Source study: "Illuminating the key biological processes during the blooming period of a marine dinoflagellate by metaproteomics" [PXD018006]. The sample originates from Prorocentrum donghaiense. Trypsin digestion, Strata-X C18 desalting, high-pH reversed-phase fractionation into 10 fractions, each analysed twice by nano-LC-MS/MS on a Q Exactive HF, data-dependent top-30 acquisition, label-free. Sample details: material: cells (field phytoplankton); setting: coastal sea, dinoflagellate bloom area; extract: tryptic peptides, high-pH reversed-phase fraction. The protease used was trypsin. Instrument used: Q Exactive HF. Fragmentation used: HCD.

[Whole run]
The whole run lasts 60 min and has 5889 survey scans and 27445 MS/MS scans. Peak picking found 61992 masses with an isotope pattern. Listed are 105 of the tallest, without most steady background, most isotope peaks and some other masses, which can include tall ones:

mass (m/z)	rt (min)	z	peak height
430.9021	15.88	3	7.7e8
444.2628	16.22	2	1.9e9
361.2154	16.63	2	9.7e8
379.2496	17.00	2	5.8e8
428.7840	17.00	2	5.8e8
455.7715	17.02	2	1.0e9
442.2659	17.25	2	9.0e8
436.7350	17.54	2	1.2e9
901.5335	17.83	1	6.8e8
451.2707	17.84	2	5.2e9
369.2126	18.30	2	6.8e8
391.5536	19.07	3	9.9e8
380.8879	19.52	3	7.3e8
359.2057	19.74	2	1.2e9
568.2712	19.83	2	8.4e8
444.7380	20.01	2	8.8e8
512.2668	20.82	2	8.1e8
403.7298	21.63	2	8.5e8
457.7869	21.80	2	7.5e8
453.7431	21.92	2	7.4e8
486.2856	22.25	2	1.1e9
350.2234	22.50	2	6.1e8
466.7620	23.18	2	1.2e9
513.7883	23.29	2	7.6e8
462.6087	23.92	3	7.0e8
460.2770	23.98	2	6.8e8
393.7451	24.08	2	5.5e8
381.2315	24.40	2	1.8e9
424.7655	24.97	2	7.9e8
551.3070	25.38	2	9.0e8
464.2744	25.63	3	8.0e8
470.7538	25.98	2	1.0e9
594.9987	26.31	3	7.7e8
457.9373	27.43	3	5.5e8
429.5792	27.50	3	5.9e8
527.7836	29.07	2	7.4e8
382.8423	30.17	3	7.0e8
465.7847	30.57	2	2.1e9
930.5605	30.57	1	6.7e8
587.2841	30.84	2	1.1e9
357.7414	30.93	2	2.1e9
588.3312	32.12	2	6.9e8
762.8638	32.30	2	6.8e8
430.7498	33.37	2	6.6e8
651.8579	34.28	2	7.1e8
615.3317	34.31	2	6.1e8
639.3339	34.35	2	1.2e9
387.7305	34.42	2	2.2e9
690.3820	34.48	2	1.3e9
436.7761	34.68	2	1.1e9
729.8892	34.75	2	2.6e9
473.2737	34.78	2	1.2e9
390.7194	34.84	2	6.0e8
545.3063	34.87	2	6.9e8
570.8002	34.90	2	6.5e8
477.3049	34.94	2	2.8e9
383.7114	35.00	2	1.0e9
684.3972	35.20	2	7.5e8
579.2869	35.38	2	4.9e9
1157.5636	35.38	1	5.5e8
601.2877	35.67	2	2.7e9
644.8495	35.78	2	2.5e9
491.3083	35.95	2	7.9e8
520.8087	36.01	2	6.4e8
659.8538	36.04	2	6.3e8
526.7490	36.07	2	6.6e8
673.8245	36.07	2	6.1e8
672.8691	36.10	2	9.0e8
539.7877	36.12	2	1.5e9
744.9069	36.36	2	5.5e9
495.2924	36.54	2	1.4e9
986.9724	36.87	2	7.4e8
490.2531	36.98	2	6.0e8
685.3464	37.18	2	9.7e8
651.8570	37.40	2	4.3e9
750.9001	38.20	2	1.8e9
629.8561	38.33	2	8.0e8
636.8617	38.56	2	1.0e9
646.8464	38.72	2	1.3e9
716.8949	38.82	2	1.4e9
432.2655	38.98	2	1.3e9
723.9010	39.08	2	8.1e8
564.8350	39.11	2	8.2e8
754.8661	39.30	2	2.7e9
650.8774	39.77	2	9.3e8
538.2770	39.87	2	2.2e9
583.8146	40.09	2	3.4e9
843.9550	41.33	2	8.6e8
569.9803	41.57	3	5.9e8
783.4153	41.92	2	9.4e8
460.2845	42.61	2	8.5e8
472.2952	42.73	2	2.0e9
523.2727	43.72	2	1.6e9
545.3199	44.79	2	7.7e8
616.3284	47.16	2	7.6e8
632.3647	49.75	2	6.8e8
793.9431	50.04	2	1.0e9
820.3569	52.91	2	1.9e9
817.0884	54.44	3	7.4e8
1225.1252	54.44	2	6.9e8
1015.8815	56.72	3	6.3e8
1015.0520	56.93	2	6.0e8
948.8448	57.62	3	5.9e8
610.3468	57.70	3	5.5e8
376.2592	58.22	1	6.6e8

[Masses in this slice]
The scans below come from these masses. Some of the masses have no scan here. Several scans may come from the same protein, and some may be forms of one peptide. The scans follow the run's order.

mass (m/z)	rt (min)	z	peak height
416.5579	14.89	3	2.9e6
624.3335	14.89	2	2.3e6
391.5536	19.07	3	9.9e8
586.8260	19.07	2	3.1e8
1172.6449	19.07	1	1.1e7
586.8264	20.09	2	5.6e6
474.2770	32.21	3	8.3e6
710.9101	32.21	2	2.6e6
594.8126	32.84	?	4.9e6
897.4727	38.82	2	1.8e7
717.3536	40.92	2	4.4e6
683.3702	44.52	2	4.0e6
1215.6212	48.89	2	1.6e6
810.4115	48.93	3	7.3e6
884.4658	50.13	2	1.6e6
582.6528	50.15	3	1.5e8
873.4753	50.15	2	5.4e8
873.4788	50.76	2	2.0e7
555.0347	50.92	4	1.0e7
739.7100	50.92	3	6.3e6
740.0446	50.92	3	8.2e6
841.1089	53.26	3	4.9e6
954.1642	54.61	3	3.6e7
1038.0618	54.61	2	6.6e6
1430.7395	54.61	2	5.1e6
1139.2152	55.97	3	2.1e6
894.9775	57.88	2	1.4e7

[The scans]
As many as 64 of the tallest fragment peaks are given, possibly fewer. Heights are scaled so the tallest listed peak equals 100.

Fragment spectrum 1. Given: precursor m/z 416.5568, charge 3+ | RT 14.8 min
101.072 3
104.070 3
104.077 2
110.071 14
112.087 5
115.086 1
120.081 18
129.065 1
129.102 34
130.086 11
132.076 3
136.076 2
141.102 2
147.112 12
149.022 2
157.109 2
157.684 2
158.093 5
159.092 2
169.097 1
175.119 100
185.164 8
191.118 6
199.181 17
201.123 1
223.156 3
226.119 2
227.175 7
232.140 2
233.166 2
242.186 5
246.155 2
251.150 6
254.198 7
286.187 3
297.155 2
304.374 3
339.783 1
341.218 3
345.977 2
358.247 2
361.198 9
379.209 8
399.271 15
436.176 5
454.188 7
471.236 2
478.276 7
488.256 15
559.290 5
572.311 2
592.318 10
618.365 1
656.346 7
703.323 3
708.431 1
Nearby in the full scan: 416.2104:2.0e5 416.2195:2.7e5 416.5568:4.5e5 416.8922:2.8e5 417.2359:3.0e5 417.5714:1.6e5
Candidates, best first:
* HIQVNPAQQGR (confidence 99%)
Peak labels: {"101.072": "imm(Q)", "110.071": "imm(H)", "112.087": "imm(R-17)", "141.102": "internal PA-28", "157.109": "y1-18", "158.093": "y1-17", "169.097": "internal PA", "175.119": "y1", "223.156": "a2", "232.140": "y2", "251.150": "b2", "297.155": "internal PAQ", "341.218": "internal IQV", "361.198": "b3-18", "379.209": "b3", "478.276": "b4", "488.256": "y4", "559.290": "y5", "592.318": "b5", "656.346": "y6"}

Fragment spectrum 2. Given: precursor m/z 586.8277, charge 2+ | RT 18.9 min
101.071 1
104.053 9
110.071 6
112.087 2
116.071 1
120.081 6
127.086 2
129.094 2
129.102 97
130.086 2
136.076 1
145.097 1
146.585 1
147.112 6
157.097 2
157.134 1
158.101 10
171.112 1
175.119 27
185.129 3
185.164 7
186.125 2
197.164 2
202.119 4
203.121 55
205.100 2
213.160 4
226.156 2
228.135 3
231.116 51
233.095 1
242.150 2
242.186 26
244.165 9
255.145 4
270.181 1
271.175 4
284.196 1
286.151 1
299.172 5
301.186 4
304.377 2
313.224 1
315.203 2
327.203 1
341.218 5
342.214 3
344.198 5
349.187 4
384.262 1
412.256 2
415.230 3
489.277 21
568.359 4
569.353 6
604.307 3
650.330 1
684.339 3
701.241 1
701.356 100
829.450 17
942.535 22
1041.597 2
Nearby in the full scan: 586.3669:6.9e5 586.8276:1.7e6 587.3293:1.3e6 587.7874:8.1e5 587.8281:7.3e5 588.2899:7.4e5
Candidates, best first:
* MVLKPDNTVR (confidence 99%)
Peak labels: {"104.053": "imm(M)", "112.087": "imm(R-17)", "175.119": "y1", "185.164": "internal VL-28", "203.121": "a2", "213.160": "internal VL", "226.156": "internal KP", "231.116": "b2", "242.186": "internal LK", "344.198": "b3", "415.230": "y7(2+)", "489.277": "y4", "569.353": "b5", "604.307": "y5", "684.339": "y6-17", "701.356": "y6", "829.450": "y7", "942.535": "y8", "1041.597": "y9"}

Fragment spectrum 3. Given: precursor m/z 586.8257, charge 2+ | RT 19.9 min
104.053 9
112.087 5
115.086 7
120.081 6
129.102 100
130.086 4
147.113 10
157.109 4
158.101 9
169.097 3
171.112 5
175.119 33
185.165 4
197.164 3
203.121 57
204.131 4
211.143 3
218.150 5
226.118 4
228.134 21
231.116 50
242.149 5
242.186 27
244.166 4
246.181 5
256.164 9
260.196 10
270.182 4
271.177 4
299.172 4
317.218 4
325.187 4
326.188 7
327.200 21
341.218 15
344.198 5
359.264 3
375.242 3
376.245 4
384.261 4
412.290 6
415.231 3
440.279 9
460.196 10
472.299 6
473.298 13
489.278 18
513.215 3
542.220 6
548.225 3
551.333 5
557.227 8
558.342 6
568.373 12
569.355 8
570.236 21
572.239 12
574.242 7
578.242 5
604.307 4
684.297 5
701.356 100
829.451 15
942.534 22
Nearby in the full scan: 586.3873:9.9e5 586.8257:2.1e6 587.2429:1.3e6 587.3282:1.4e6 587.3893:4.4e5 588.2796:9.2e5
The same precursor as scan 2. The peaks in common include scan 2's b5, y1, y4, y5, y6, y7, y7(2+) and y8.
Candidates, best first:
* MVLKPDNTVR (confidence 99%)
Peak labels: {"104.053": "imm(M)", "112.087": "imm(R-17)", "157.109": "y1-18", "175.119": "y1", "203.121": "a2", "231.116": "b2", "242.186": "internal LK", "326.188": "b3-18", "344.198": "b3", "375.242": "y3", "415.231": "y7(2+)", "472.299": "b4", "489.278": "y4", "551.333": "b5-18", "569.355": "b5", "604.307": "y5", "701.356": "y6", "829.451": "y7", "942.534": "y8"}

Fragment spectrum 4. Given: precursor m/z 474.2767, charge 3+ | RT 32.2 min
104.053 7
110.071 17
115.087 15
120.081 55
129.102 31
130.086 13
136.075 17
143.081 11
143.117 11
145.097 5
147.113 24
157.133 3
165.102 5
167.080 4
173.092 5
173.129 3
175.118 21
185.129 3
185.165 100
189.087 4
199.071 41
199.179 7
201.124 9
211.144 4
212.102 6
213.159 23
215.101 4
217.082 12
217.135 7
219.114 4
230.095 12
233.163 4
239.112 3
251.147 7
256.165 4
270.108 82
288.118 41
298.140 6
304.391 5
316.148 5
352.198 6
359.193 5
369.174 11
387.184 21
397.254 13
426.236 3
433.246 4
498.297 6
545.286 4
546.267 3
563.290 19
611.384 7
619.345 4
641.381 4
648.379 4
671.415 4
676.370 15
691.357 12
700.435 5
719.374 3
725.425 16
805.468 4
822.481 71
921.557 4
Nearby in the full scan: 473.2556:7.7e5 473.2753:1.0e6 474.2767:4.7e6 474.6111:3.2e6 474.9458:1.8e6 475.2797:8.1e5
Candidates, best first:
* IVDTAVPNLTHIK (confidence 99%)
Peak labels: {"110.071": "imm(H)", "129.102": "y1-18", "130.086": "y1-17", "147.113": "y1", "185.165": "a2", "213.159": "b2", "270.108": "internal DTA-18", "288.118": "internal DTA", "298.140": "internal VDT-18", "316.148": "internal VDT", "352.198": "internal LTH", "387.184": "internal VDTA", "397.254": "y3", "426.236": "internal PNLT", "498.297": "y4", "563.290": "internal PNLTH", "611.384": "y5", "676.370": "internal PNLTHI", "725.425": "y6", "822.481": "y7", "921.557": "y8"}

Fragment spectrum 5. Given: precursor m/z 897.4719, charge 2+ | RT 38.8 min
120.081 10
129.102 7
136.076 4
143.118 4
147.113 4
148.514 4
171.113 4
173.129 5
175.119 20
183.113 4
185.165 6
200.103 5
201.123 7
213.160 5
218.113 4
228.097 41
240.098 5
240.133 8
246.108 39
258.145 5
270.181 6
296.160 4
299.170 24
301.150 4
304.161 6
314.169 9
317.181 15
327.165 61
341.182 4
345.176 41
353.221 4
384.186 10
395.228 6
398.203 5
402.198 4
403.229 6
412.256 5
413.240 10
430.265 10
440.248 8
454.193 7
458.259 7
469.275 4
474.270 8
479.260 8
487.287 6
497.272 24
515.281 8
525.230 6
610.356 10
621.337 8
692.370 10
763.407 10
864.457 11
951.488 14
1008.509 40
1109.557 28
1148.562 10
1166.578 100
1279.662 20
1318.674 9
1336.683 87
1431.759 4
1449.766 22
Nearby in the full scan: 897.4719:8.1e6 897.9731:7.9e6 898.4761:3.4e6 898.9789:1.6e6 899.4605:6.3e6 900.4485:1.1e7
Candidates, best first:
* SGTVIGLGTGSTAAFAVER (confidence 99%)
Peak labels: {"120.081": "imm(F)", "143.118": "internal IG-28", "171.113": "internal IG", "173.129": "internal TV-28", "175.119": "y1", "183.113": "internal TV-18", "185.165": "internal VI-28", "201.123": "internal TV", "213.160": "internal VI", "218.113": "a3", "228.097": "b3-18", "240.133": "internal GTV-18", "246.108": "b3", "258.145": "internal GTV", "270.181": "internal VIG", "304.161": "y2", "317.181": "a4", "327.165": "b4-18", "345.176": "b4", "403.229": "y3", "430.265": "a5", "440.248": "b5-18", "458.259": "b5", "474.270": "y4", "487.287": "a6", "497.272": "b6-18", "515.281": "b6", "610.356": "b7-18", "621.337": "y5", "692.370": "y6", "763.407": "y7", "864.457": "y8", "951.488": "y9", "1008.509": "y10", "1109.557": "y11", "1148.562": "y12-18", "1166.578": "y12", "1279.662": "y13", "1318.674": "y14-18", "1336.683": "y14", "1431.759": "y15-18", "1449.766": "y15"}

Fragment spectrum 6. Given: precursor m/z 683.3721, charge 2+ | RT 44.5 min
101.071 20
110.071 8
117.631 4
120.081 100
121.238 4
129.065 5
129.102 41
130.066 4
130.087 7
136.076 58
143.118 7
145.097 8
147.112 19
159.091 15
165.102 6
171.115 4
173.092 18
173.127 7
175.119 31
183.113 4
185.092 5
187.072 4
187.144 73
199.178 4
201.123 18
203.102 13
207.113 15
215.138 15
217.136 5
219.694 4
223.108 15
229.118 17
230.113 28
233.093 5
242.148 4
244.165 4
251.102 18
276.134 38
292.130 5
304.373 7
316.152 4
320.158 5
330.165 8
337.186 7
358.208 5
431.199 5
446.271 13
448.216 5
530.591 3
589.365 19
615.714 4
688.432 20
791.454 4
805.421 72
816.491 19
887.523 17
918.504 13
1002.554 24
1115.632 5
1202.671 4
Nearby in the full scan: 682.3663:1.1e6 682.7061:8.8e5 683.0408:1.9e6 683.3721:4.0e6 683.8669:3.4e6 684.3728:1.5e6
Candidates, best first:
* YSLDAQVSTLLR (confidence 99%)
Peak labels: {"101.071": "imm(Q)", "136.076": "imm(Y)", "175.119": "y1", "223.108": "a2", "233.093": "b2-18", "251.102": "b2", "316.152": "internal SLD", "589.365": "y5", "688.432": "y6", "816.491": "y7", "887.523": "y8", "1002.554": "y9", "1115.632": "y10", "1202.671": "y11"}

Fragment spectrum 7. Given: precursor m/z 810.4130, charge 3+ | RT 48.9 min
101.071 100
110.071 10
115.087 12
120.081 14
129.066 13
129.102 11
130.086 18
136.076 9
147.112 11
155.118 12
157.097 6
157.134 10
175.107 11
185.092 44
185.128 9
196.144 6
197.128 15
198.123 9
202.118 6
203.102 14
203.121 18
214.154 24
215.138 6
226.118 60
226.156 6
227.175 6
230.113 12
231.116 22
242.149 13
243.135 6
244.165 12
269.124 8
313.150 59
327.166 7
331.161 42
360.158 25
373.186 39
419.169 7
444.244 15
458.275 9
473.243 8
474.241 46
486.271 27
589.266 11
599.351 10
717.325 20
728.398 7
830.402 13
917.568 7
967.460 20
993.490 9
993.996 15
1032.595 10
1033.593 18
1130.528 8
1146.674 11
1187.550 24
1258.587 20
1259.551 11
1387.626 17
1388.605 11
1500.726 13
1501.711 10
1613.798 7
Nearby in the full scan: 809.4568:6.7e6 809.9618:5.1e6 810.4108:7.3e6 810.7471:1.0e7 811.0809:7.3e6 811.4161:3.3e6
Candidates, best first:
* TTQLPQFLLEAGYHIQDGQNR (confidence 99%)
Peak labels: {"101.071": "imm(Q)", "110.071": "imm(H)", "120.081": "imm(F)", "136.076": "imm(Y)", "175.107": "a2", "185.092": "b2-18", "203.102": "b2", "313.150": "b3-18", "331.161": "b3", "373.186": "internal PQF", "444.244": "b4", "474.241": "y4", "486.271": "internal LPQF", "589.266": "y5", "599.351": "internal PQFLL", "717.325": "y6", "728.398": "internal PQFLLE", "830.402": "y7", "967.460": "y8", "993.490": "y17(2+)", "993.996": "y17(2+) M+1", "1130.528": "y9", "1187.550": "y10", "1258.587": "y11", "1387.626": "y12", "1500.726": "y13", "1613.798": "y14"}

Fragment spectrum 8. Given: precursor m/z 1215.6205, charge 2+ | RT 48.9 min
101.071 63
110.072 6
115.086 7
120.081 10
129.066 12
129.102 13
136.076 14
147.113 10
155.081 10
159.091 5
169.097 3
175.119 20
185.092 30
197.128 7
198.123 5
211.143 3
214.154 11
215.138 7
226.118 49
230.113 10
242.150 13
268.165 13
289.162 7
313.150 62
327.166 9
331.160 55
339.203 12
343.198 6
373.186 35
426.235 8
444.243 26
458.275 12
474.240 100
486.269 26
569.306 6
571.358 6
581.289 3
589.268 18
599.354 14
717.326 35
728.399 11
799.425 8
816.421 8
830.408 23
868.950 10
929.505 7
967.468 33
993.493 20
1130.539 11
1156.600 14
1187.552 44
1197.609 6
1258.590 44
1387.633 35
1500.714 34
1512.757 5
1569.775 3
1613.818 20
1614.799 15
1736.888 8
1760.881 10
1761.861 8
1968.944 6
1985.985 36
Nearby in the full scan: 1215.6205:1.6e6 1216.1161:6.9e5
Candidates, best first:
* TTQLPQFLLEAGYHIQDGQNR via the M+1 peak (confidence 99%)
Peak labels: {"101.071": "imm(Q)", "110.072": "imm(H)", "120.081": "imm(F)", "129.066": "internal AG", "136.076": "imm(Y)", "175.119": "y1", "185.092": "b2-18", "198.123": "internal PQ-28", "211.143": "internal LP", "214.154": "internal QL-28", "226.118": "internal PQ", "230.113": "internal TQ", "242.150": "internal QL", "289.162": "y2", "313.150": "b3-18", "331.160": "b3", "339.203": "internal QLP", "343.198": "internal TQL", "373.186": "internal PQF", "426.235": "b4-18", "444.243": "b4", "474.240": "y4", "486.269": "internal LPQF", "589.268": "y5", "599.354": "internal PQFLL", "717.326": "y6", "728.399": "internal PQFLLE", "816.421": "b7", "830.408": "y7", "929.505": "b8", "967.468": "y8", "993.493": "y17(2+)", "1130.539": "y9", "1187.552": "y10", "1258.590": "y11", "1387.633": "y12", "1500.714": "y13", "1760.881": "y15", "1968.944": "y17-17", "1985.985": "y17"}

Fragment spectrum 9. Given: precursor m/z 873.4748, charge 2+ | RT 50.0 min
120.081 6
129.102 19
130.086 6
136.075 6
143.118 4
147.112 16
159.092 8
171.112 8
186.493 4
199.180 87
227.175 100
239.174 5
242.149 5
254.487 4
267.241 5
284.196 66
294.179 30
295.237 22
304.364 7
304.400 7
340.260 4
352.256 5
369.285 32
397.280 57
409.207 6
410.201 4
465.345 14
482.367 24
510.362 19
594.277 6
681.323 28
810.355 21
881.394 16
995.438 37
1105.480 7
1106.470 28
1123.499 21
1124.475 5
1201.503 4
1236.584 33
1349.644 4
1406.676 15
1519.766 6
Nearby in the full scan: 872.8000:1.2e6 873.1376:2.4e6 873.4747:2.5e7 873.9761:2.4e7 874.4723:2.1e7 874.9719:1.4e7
Candidates, best first:
* ILLGLLQNAESNADFK (confidence 99%)
Peak labels: {"120.081": "imm(F)", "129.102": "y1-18", "130.086": "y1-17", "143.118": "internal LG-28", "147.112": "y1", "171.112": "internal LG", "199.180": "a2", "227.175": "b2", "242.149": "internal LQ", "284.196": "internal LLG", "294.179": "y2", "340.260": "b3", "369.285": "a4", "397.280": "b4", "409.207": "y3", "482.367": "a5", "510.362": "b5", "594.277": "y5", "681.323": "y6", "810.355": "y7", "881.394": "y8", "995.438": "y9", "1105.480": "y10-18", "1106.470": "y10-17", "1123.499": "y10", "1236.584": "y11", "1349.644": "y12", "1406.676": "y13", "1519.766": "y14"}

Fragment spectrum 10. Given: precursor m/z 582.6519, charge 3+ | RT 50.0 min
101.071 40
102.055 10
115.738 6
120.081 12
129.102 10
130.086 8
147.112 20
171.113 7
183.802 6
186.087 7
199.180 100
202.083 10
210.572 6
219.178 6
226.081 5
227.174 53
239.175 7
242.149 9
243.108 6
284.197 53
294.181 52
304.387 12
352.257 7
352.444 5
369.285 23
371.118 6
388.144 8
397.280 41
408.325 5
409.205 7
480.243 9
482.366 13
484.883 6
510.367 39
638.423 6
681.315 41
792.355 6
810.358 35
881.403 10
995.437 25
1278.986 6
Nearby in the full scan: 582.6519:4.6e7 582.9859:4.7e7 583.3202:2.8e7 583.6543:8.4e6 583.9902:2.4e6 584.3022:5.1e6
Same neutral mass as scan 9, in a different charge state and at about the same time. Recurring here: that scan's b5, y1, y2, y3, y6, y7, y8 and y9.
Candidates, best first:
* ILLGLLQNAESNADFK (confidence 98%)
Peak labels: {"101.071": "imm(Q)", "102.055": "imm(E)", "120.081": "imm(F)", "129.102": "y1-18", "130.086": "y1-17", "147.112": "y1", "171.113": "internal LG", "186.087": "internal NA", "199.180": "a2", "202.083": "internal SN", "227.174": "b2", "242.149": "internal LQ", "243.108": "internal QN", "284.197": "internal LLG", "294.181": "y2", "369.285": "a4", "388.144": "internal SNAD", "397.280": "b4", "409.205": "y3", "480.243": "y4", "482.366": "a5", "510.367": "b5", "681.315": "y6", "792.355": "y7-18", "810.358": "y7", "881.403": "y8", "995.437": "y9"}

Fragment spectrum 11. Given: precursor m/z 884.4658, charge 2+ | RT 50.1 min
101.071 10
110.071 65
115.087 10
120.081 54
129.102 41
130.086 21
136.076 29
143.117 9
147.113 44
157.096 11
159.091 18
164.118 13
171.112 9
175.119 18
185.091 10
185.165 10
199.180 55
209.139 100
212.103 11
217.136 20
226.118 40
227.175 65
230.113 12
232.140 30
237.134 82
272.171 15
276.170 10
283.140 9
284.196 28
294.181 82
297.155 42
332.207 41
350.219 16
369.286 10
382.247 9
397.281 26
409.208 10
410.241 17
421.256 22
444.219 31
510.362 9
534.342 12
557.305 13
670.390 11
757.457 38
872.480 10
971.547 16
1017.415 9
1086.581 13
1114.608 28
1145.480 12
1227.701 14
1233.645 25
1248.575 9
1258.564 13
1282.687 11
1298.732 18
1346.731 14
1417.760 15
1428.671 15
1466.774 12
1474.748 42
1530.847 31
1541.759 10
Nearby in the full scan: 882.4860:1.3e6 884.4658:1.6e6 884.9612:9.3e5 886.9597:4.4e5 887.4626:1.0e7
Compared with scan 9, the neutral mass is about 21.98 Da heavier. Recurring here: scan 9's b2, b4, b5, y1, y2 and y3. Moved by the same mass: scan 9's y9 to 1017.415, y10 to 1145.480, y11 to 1258.564, y13 to 1428.671, y14 to 1541.759.
Candidates, best first:
* ILLGLLQNAESNADFK + a sodium ion in place of a proton (+21.982 Da) (site open) (confidence 90%)
Peak labels: {"101.071": "imm(Q)", "120.081": "imm(F)", "129.102": "y1-18", "130.086": "y1-17", "147.113": "y1", "199.180": "a2", "227.175": "b2", "276.170": "y2-18", "284.196": "internal LLG", "294.181": "y2", "369.286": "a4", "397.281": "b4", "409.208": "y3", "510.362": "b5", "1017.415": "y9", "1145.480": "y10", "1258.564": "y11", "1428.671": "y13", "1474.748": "b14", "1541.759": "y14"}

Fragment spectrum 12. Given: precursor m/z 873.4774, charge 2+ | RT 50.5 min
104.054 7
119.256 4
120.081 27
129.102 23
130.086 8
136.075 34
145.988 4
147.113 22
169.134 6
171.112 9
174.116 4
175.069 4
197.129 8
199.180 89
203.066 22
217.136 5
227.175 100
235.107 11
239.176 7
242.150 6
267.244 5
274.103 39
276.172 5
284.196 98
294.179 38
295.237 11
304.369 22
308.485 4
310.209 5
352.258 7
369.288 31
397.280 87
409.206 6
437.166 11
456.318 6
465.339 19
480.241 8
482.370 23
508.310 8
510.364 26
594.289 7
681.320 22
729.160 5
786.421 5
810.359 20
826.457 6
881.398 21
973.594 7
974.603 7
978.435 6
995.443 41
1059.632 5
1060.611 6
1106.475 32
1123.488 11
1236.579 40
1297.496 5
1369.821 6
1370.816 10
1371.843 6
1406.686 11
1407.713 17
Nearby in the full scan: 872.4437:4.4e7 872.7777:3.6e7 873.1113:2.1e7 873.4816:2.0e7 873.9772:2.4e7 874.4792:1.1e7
Same precursor as scan 9. Recurring here: that scan's y5, y6, y7, y8, y9, y10, y11 and y13.
Candidates, best first:
* ILLGLLQNAESNADFK (confidence 99%)
Peak labels: {"120.081": "imm(F)", "129.102": "y1-18", "130.086": "y1-17", "147.113": "y1", "171.112": "internal LG", "199.180": "a2", "227.175": "b2", "242.150": "internal LQ", "276.172": "y2-18", "284.196": "internal LLG", "294.179": "y2", "369.288": "a4", "397.280": "b4", "409.206": "y3", "480.241": "y4", "482.370": "a5", "510.364": "b5", "594.289": "y5", "681.320": "y6", "810.359": "y7", "881.398": "y8", "995.443": "y9", "1106.475": "y10-17", "1123.488": "y10", "1236.579": "y11", "1406.686": "y13"}

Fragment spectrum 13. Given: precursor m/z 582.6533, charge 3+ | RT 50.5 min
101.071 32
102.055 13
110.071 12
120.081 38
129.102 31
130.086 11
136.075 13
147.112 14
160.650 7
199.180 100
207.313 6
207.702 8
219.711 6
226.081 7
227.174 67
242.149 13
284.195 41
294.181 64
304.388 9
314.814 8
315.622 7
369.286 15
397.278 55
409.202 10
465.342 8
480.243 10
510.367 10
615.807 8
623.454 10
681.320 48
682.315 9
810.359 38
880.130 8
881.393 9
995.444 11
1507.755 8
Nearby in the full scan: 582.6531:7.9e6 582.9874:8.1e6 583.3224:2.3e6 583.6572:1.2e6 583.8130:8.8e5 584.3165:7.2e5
The same neutral mass as scan 12, at another charge and at about the same time. Recurring here: that scan's y1, y2, y3, y4, y6, y7, y8 and y9.
Candidates, best first:
* ILLGLLQNAESNADFK (confidence 98%)
Peak labels: {"101.071": "imm(Q)", "102.055": "imm(E)", "120.081": "imm(F)", "129.102": "y1-18", "130.086": "y1-17", "147.112": "y1", "199.180": "a2", "227.174": "b2", "242.149": "internal LQ", "284.195": "internal LLG", "294.181": "y2", "369.286": "a4", "397.278": "b4", "409.202": "y3", "480.243": "y4", "510.367": "b5", "623.454": "b6", "681.320": "y6", "810.359": "y7", "881.393": "y8", "995.444": "y9"}

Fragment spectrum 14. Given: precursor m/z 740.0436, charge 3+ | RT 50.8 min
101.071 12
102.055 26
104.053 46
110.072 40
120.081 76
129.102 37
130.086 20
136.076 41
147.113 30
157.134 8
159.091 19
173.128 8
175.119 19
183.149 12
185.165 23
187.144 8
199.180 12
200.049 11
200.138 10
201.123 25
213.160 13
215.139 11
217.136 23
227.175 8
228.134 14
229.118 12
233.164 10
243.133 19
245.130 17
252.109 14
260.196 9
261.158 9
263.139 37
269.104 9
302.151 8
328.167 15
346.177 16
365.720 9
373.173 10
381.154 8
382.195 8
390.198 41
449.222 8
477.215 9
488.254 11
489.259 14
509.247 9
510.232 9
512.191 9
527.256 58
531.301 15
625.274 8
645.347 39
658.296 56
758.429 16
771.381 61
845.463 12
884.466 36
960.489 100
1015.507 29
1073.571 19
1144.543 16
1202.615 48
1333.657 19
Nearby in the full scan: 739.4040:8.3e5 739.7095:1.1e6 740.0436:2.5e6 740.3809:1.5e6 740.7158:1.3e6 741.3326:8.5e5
Candidates, best first:
* FRVQNLSDLEMLLMHNEK via the M+1 peak (confidence 99%)
Peak labels: {"101.071": "imm(Q)", "102.055": "imm(E)", "104.053": "imm(M)", "110.072": "imm(H)", "120.081": "imm(F)", "129.102": "y1-18", "130.086": "y1-17", "147.113": "y1", "173.128": "internal LS-28", "199.180": "internal LL-28", "200.138": "internal VQ-28", "201.123": "internal LS", "215.139": "internal LE-28", "217.136": "internal ML-28", "227.175": "internal LL", "228.134": "internal VQ", "229.118": "internal DL", "243.133": "internal LE", "245.130": "internal ML", "252.109": "internal HN", "269.104": "internal MH", "373.173": "y3-17", "381.154": "internal HNE", "390.198": "y3", "489.259": "internal MLLM", "509.247": "y4-18", "510.232": "y4-17", "512.191": "internal MHNE", "527.256": "y4", "531.301": "b4", "645.347": "b5", "658.296": "y5", "758.429": "b6", "771.381": "y6", "845.463": "b7", "884.466": "y7", "960.489": "b8", "1015.507": "y8", "1073.571": "b9", "1144.543": "y9", "1202.615": "b10", "1333.657": "b11"}

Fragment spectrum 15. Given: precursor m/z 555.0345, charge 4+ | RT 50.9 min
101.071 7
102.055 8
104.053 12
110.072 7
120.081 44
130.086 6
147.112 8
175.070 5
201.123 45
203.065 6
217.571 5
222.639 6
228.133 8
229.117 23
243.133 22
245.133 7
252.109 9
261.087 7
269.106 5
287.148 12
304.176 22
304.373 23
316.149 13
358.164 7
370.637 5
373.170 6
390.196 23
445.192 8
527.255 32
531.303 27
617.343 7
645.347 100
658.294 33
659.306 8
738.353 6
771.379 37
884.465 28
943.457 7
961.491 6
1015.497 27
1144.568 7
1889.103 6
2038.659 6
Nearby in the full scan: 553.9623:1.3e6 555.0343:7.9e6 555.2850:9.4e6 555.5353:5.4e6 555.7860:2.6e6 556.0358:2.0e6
Candidates, best first:
* FRVQNLSDLEMLLMHNEK (confidence 99%)
Peak labels: {"101.071": "imm(Q)", "102.055": "imm(E)", "104.053": "imm(M)", "110.072": "imm(H)", "120.081": "imm(F)", "130.086": "y1-17", "147.112": "y1", "175.070": "internal SD-28", "201.123": "internal LS", "203.065": "internal SD", "228.133": "internal VQ", "229.117": "internal DL", "243.133": "internal LE", "245.133": "internal ML", "252.109": "internal HN", "261.087": "internal EM", "269.106": "internal MH", "287.148": "b2-17", "304.176": "b2", "316.149": "internal LSD", "373.170": "y3-17", "390.196": "y3", "445.192": "internal SDLE", "527.255": "y4", "531.303": "b4", "645.347": "b5", "658.294": "y5", "771.379": "y6", "884.465": "y7", "943.457": "b8-17", "1015.497": "y8"}

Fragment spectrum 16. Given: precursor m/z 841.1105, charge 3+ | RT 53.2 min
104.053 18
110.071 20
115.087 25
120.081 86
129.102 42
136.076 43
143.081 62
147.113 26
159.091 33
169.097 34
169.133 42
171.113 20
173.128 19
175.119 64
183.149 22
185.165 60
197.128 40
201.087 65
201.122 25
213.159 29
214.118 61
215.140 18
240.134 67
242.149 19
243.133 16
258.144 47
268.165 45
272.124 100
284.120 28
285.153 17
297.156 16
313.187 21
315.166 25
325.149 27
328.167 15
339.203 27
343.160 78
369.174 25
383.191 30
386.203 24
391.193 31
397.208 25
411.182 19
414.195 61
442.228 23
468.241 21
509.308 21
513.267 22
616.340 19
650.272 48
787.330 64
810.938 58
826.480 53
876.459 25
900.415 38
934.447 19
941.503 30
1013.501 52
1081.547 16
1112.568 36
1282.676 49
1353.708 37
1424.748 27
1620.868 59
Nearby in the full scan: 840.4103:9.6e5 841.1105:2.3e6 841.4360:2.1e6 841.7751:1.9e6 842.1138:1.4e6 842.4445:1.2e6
Candidates, best first:
* AAAEAVGSIMPVAAGLVLLHGSDTDR (confidence 99%)
Peak labels: {"104.053": "imm(M)", "110.071": "imm(H)", "115.087": "a2", "143.081": "b2", "169.133": "internal PV-28", "171.113": "internal AV", "173.128": "internal SI-28", "175.119": "y1", "185.165": "internal LV-28", "197.128": "internal PV", "201.087": "internal AE", "201.122": "internal SI", "213.159": "internal LV", "214.118": "b3", "240.134": "internal GSI-18", "242.149": "internal VAA", "258.144": "internal GSI", "268.165": "internal PVA", "272.124": "internal AAE", "313.187": "internal AAGL", "315.166": "a4", "325.149": "b4-18", "328.167": "internal MPV", "339.203": "internal PVAA", "343.160": "b4", "386.203": "a5", "391.193": "y3", "414.195": "b5", "509.308": "internal PVAAGL", "513.267": "b6", "650.272": "y6", "787.330": "y7", "810.938": "y16(2+)", "876.459": "y17(2+)", "900.415": "y8", "1013.501": "y9", "1112.568": "y10", "1282.676": "y12", "1353.708": "y13", "1424.748": "y14", "1620.868": "y16"}

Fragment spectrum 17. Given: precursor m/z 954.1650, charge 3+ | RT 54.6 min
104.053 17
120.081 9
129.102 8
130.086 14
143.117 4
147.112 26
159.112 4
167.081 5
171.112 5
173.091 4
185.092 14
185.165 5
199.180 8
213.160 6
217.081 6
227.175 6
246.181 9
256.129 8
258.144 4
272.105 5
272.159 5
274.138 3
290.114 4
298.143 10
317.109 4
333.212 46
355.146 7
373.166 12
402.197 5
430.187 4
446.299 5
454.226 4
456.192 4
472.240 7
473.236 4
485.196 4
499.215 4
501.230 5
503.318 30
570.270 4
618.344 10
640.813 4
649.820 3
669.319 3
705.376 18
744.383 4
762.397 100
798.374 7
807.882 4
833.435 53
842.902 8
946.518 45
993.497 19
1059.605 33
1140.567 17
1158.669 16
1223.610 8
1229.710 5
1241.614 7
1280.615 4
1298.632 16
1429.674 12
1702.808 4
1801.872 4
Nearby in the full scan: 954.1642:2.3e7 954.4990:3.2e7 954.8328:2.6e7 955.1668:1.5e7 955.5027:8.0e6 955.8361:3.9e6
Candidates, best first:
* DTVGVVEHGLFTGMTTAVIIAGADGISVK via the M+2 peak (confidence 90%)
Peak labels: {"104.053": "imm(M)", "120.081": "imm(F)", "129.102": "y1-18", "130.086": "y1-17", "147.112": "y1", "217.081": "b2", "246.181": "y2", "256.129": "internal TTA-18", "258.144": "internal TVG", "272.105": "internal TGM-18", "272.159": "internal TAV", "274.138": "internal TTA", "290.114": "internal TGM", "298.143": "b3-18", "333.212": "y3", "446.299": "y4", "454.226": "b5-18", "472.240": "b5", "503.318": "y5", "618.344": "y6"}

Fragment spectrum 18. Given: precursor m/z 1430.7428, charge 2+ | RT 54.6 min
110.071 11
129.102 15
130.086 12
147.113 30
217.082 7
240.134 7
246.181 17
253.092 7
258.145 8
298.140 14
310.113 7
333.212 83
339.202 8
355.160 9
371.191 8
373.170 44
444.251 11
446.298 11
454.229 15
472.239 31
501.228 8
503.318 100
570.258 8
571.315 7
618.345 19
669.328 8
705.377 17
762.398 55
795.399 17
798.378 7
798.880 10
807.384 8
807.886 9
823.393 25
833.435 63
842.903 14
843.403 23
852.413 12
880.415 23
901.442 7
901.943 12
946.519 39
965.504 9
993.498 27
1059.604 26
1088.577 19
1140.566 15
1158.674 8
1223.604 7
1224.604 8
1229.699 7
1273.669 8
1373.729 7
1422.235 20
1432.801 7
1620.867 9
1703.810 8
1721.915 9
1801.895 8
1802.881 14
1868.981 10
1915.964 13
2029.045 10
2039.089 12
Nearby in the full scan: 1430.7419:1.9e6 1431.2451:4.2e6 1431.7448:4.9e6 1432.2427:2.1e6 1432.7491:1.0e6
Candidates, best first:
* DTVGVVEHGLFTGMTTAVIIAGADGISVK via the M+2 peak (confidence 90%)
Peak labels: {"110.071": "imm(H)", "129.102": "y1-18", "130.086": "y1-17", "147.113": "y1", "217.082": "b2", "240.134": "internal TVG-18", "246.181": "y2", "258.145": "internal TVG", "298.140": "b3-18", "333.212": "y3", "355.160": "b4-18", "373.170": "b4", "446.298": "y4", "454.229": "b5-18", "472.239": "b5", "503.318": "y5", "618.345": "y6", "823.393": "b16(2+)"}

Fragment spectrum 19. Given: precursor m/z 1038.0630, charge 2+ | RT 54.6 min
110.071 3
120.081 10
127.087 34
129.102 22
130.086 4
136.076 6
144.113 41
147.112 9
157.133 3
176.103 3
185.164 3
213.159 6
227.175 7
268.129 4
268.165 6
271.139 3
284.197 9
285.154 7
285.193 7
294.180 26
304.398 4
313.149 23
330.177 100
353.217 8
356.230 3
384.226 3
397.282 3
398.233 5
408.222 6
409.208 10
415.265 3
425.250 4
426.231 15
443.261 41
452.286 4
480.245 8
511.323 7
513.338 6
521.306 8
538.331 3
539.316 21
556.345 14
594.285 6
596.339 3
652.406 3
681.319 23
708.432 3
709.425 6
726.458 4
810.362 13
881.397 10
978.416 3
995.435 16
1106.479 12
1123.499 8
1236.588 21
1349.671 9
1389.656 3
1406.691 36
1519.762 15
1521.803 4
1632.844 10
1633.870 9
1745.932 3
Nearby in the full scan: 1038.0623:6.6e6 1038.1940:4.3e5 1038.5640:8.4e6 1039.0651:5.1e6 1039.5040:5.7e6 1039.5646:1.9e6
Relative to scan 12, this peptide measures about 329.17 Da heavier. Recurring here: that scan's y5, y6, y7, y8, y9, y10, y11 and y13. Moved by the same mass: that scan's b2 to 556.345 (b5 here).
Candidates, best first:
* SAK[Carbamyl]ILLGLLQNAESNADFK (confidence 90%)
Peak labels: {"120.081": "imm(F)", "129.102": "y1-18", "130.086": "y1-17", "147.112": "y1", "227.175": "internal IL", "284.197": "internal LLG", "285.193": "internal K[Carbamyl]I", "294.180": "y2", "313.149": "b3-17", "330.177": "b3", "356.230": "internal AK[Carbamyl]I", "397.282": "internal ILLG", "409.208": "y3", "415.265": "a4", "425.250": "b4-18", "426.231": "b4-17", "443.261": "b4", "480.245": "y4", "538.331": "b5-18", "539.316": "b5-17", "556.345": "b5", "594.285": "y5", "652.406": "b6-17", "681.319": "y6", "708.432": "b7-18", "709.425": "b7-17", "810.362": "y7", "881.397": "y8", "978.416": "y9-17", "995.435": "y9", "1106.479": "y10-17", "1123.499": "y10", "1236.588": "y11", "1349.671": "y12", "1389.656": "y13-17", "1406.691": "y13", "1519.762": "y14", "1632.844": "y15", "1745.932": "y16"}

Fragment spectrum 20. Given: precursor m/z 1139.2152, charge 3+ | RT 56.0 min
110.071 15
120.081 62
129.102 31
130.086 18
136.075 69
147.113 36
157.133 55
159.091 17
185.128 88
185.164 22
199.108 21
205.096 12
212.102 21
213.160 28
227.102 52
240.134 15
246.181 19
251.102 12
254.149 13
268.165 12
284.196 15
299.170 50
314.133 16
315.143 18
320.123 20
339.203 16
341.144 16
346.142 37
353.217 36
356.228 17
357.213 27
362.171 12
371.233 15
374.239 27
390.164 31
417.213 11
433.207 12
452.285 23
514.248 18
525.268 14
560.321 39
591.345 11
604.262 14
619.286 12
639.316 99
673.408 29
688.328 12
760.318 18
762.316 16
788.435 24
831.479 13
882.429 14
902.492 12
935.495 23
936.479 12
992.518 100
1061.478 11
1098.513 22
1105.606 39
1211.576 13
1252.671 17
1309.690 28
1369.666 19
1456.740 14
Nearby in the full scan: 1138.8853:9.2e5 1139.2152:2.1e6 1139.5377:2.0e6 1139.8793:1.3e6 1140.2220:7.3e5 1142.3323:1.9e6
Candidates, best first:
* IANPEYVDDDKVYSYADFGFLGFDLWQVK via the M+1 peak (confidence 99%)
Peak labels: {"120.081": "imm(F)", "129.102": "y1-18", "130.086": "y1-17", "136.075": "imm(Y)", "147.113": "y1", "157.133": "a2", "159.091": "imm(W)", "185.128": "b2", "199.108": "internal PE-28", "205.096": "internal FG", "212.102": "internal NP", "227.102": "internal PE", "246.181": "y2", "251.102": "internal YS", "299.170": "b3", "315.143": "internal WQ", "320.123": "internal DFG", "341.144": "internal NPE", "356.228": "y3-18", "357.213": "y3-17", "374.239": "y3", "390.164": "internal PEY", "433.207": "internal LGFD", "525.268": "b5", "560.321": "y4", "604.262": "internal PEYVD", "673.408": "y5", "688.328": "b6", "788.435": "y6", "935.495": "y7", "992.518": "y8", "1105.606": "y9", "1252.671": "y10", "1309.690": "y11"}

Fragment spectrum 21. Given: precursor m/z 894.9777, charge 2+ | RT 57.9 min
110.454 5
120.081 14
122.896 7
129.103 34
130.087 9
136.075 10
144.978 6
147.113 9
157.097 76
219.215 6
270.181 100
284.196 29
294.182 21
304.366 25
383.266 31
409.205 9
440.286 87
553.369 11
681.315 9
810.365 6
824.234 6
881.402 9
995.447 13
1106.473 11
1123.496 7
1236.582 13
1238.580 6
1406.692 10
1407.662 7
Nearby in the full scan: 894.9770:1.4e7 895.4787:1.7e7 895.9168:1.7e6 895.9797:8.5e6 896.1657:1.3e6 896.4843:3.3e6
Relative to scan 12, the neutral mass is about 43.00 Da heavier. Recurring here: that scan's y3, y6, y7, y8, y9, y10, y11 and y13. Moved by the same mass: scan 12's b2 to 270.181, b4 to 440.286, b5 to 553.369.
Candidates, best first:
* [Carbamyl]-ILLGLLQNAESNADFK (confidence 90%)
Peak labels: {"120.081": "imm(F)", "129.103": "a1", "130.087": "y1-17", "147.113": "y1", "157.097": "b1", "270.181": "b2", "284.196": "internal LLG", "294.182": "y2", "383.266": "b3", "409.205": "y3", "440.286": "b4", "553.369": "b5", "681.315": "y6", "810.365": "y7", "881.402": "y8", "995.447": "y9", "1106.473": "y10-17", "1123.496": "y10", "1236.582": "y11", "1406.692": "y13"}

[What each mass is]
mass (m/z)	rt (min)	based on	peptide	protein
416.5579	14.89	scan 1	HIQVNPAQQGR	60S ribosomal protein L17 (A0ABN9UT22)
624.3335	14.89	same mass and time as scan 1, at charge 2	HIQVNPAQQGR	60S ribosomal protein L17 (A0ABN9UT22)
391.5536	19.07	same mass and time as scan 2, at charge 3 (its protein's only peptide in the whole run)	MVLKPDNTVR	Calreticulin (A0ABN9PZZ3) (rests on one peptide)
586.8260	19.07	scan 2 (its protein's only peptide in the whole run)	MVLKPDNTVR	Calreticulin (A0ABN9PZZ3) (rests on one peptide)
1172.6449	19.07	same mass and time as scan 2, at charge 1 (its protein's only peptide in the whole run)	MVLKPDNTVR	Calreticulin (A0ABN9PZZ3) (rests on one peptide)
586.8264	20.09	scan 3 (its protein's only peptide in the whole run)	MVLKPDNTVR	Calreticulin (A0ABN9PZZ3) (rests on one peptide)
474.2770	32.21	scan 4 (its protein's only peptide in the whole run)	IVDTAVPNLTHIK	Uncharacterized protein (A0ABN9RX85) (rests on one peptide)
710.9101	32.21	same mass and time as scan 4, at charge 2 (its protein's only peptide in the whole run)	IVDTAVPNLTHIK	Uncharacterized protein (A0ABN9RX85) (rests on one peptide)
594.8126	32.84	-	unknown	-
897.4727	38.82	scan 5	SGTVIGLGTGSTAAFAVER	ribose-5-phosphate isomerase (A0ABN9QDC0)
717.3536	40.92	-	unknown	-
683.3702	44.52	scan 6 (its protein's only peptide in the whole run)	YSLDAQVSTLLR	Uncharacterized protein (A0ABN9SV90) (rests on one peptide)
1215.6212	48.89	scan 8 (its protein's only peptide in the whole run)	TTQLPQFLLEAGYHIQDGQNR via the M+1 peak	RNA helicase (A0ABN9Q4U4) (rests on one peptide)
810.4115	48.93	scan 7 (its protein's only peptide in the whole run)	TTQLPQFLLEAGYHIQDGQNR	RNA helicase (A0ABN9Q4U4) (rests on one peptide)
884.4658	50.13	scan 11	ILLGLLQNAESNADFK and a sodium ion in place of a proton (+21.982 Da), position not fixed by the fragments	60S ribosomal protein L17 (A0ABN9UT22)
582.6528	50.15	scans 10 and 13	ILLGLLQNAESNADFK	60S ribosomal protein L17 (A0ABN9UT22)
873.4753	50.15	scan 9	ILLGLLQNAESNADFK	60S ribosomal protein L17 (A0ABN9UT22)
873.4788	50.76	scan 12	ILLGLLQNAESNADFK	60S ribosomal protein L17 (A0ABN9UT22)
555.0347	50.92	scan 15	FRVQNLSDLEMLLMHNEK	60S ribosomal protein L17 (A0ABN9UT22)
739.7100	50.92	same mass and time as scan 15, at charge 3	FRVQNLSDLEMLLMHNEK	60S ribosomal protein L17 (A0ABN9UT22)
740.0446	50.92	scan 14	FRVQNLSDLEMLLMHNEK via the M+1 peak	60S ribosomal protein L17 (A0ABN9UT22)
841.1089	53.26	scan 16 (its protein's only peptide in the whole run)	AAAEAVGSIMPVAAGLVLLHGSDTDR	Uncharacterized protein (A0ABN9XF80) (rests on one peptide)
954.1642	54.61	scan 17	DTVGVVEHGLFTGMTTAVIIAGADGISVK via the M+2 peak	ribose-5-phosphate isomerase (A0ABN9QDC0)
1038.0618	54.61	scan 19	SAK[Carbamyl]ILLGLLQNAESNADFK	60S ribosomal protein L17 (A0ABN9UT22)
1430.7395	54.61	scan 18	DTVGVVEHGLFTGMTTAVIIAGADGISVK via the M+2 peak	ribose-5-phosphate isomerase (A0ABN9QDC0)
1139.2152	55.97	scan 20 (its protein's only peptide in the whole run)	IANPEYVDDDKVYSYADFGFLGFDLWQVK via the M+1 peak	Calreticulin (A0ABN9PZZ3) (rests on one peptide)
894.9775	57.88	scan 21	[Carbamyl]-ILLGLLQNAESNADFK	60S ribosomal protein L17 (A0ABN9UT22)

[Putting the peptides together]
- Scans 1, 9, 10, 11, 12, 13, 14, 15, 19 and 21: 4 peptides of 60S ribosomal protein L17 (PCOR1329_LOCUS51397, A0ABN9UT22, Prorocentrum cordatum). These scans cover residues 109-127, 138-148 and 315-332 of its 373 residues.
- Scans 2, 3 and 20: 2 peptides of Calreticulin (PCOR1329_LOCUS6766, A0ABN9PZZ3, Prorocentrum cordatum). These scans cover residues 174-183 and 294-322 of its 390 residues.
- Scans 5, 17 and 18: 2 peptides of ribose-5-phosphate isomerase (PCOR1329_LOCUS10099, A0ABN9QDC0, Prorocentrum cordatum). These scans cover residues 68-86 and 258-286 of its 288 residues.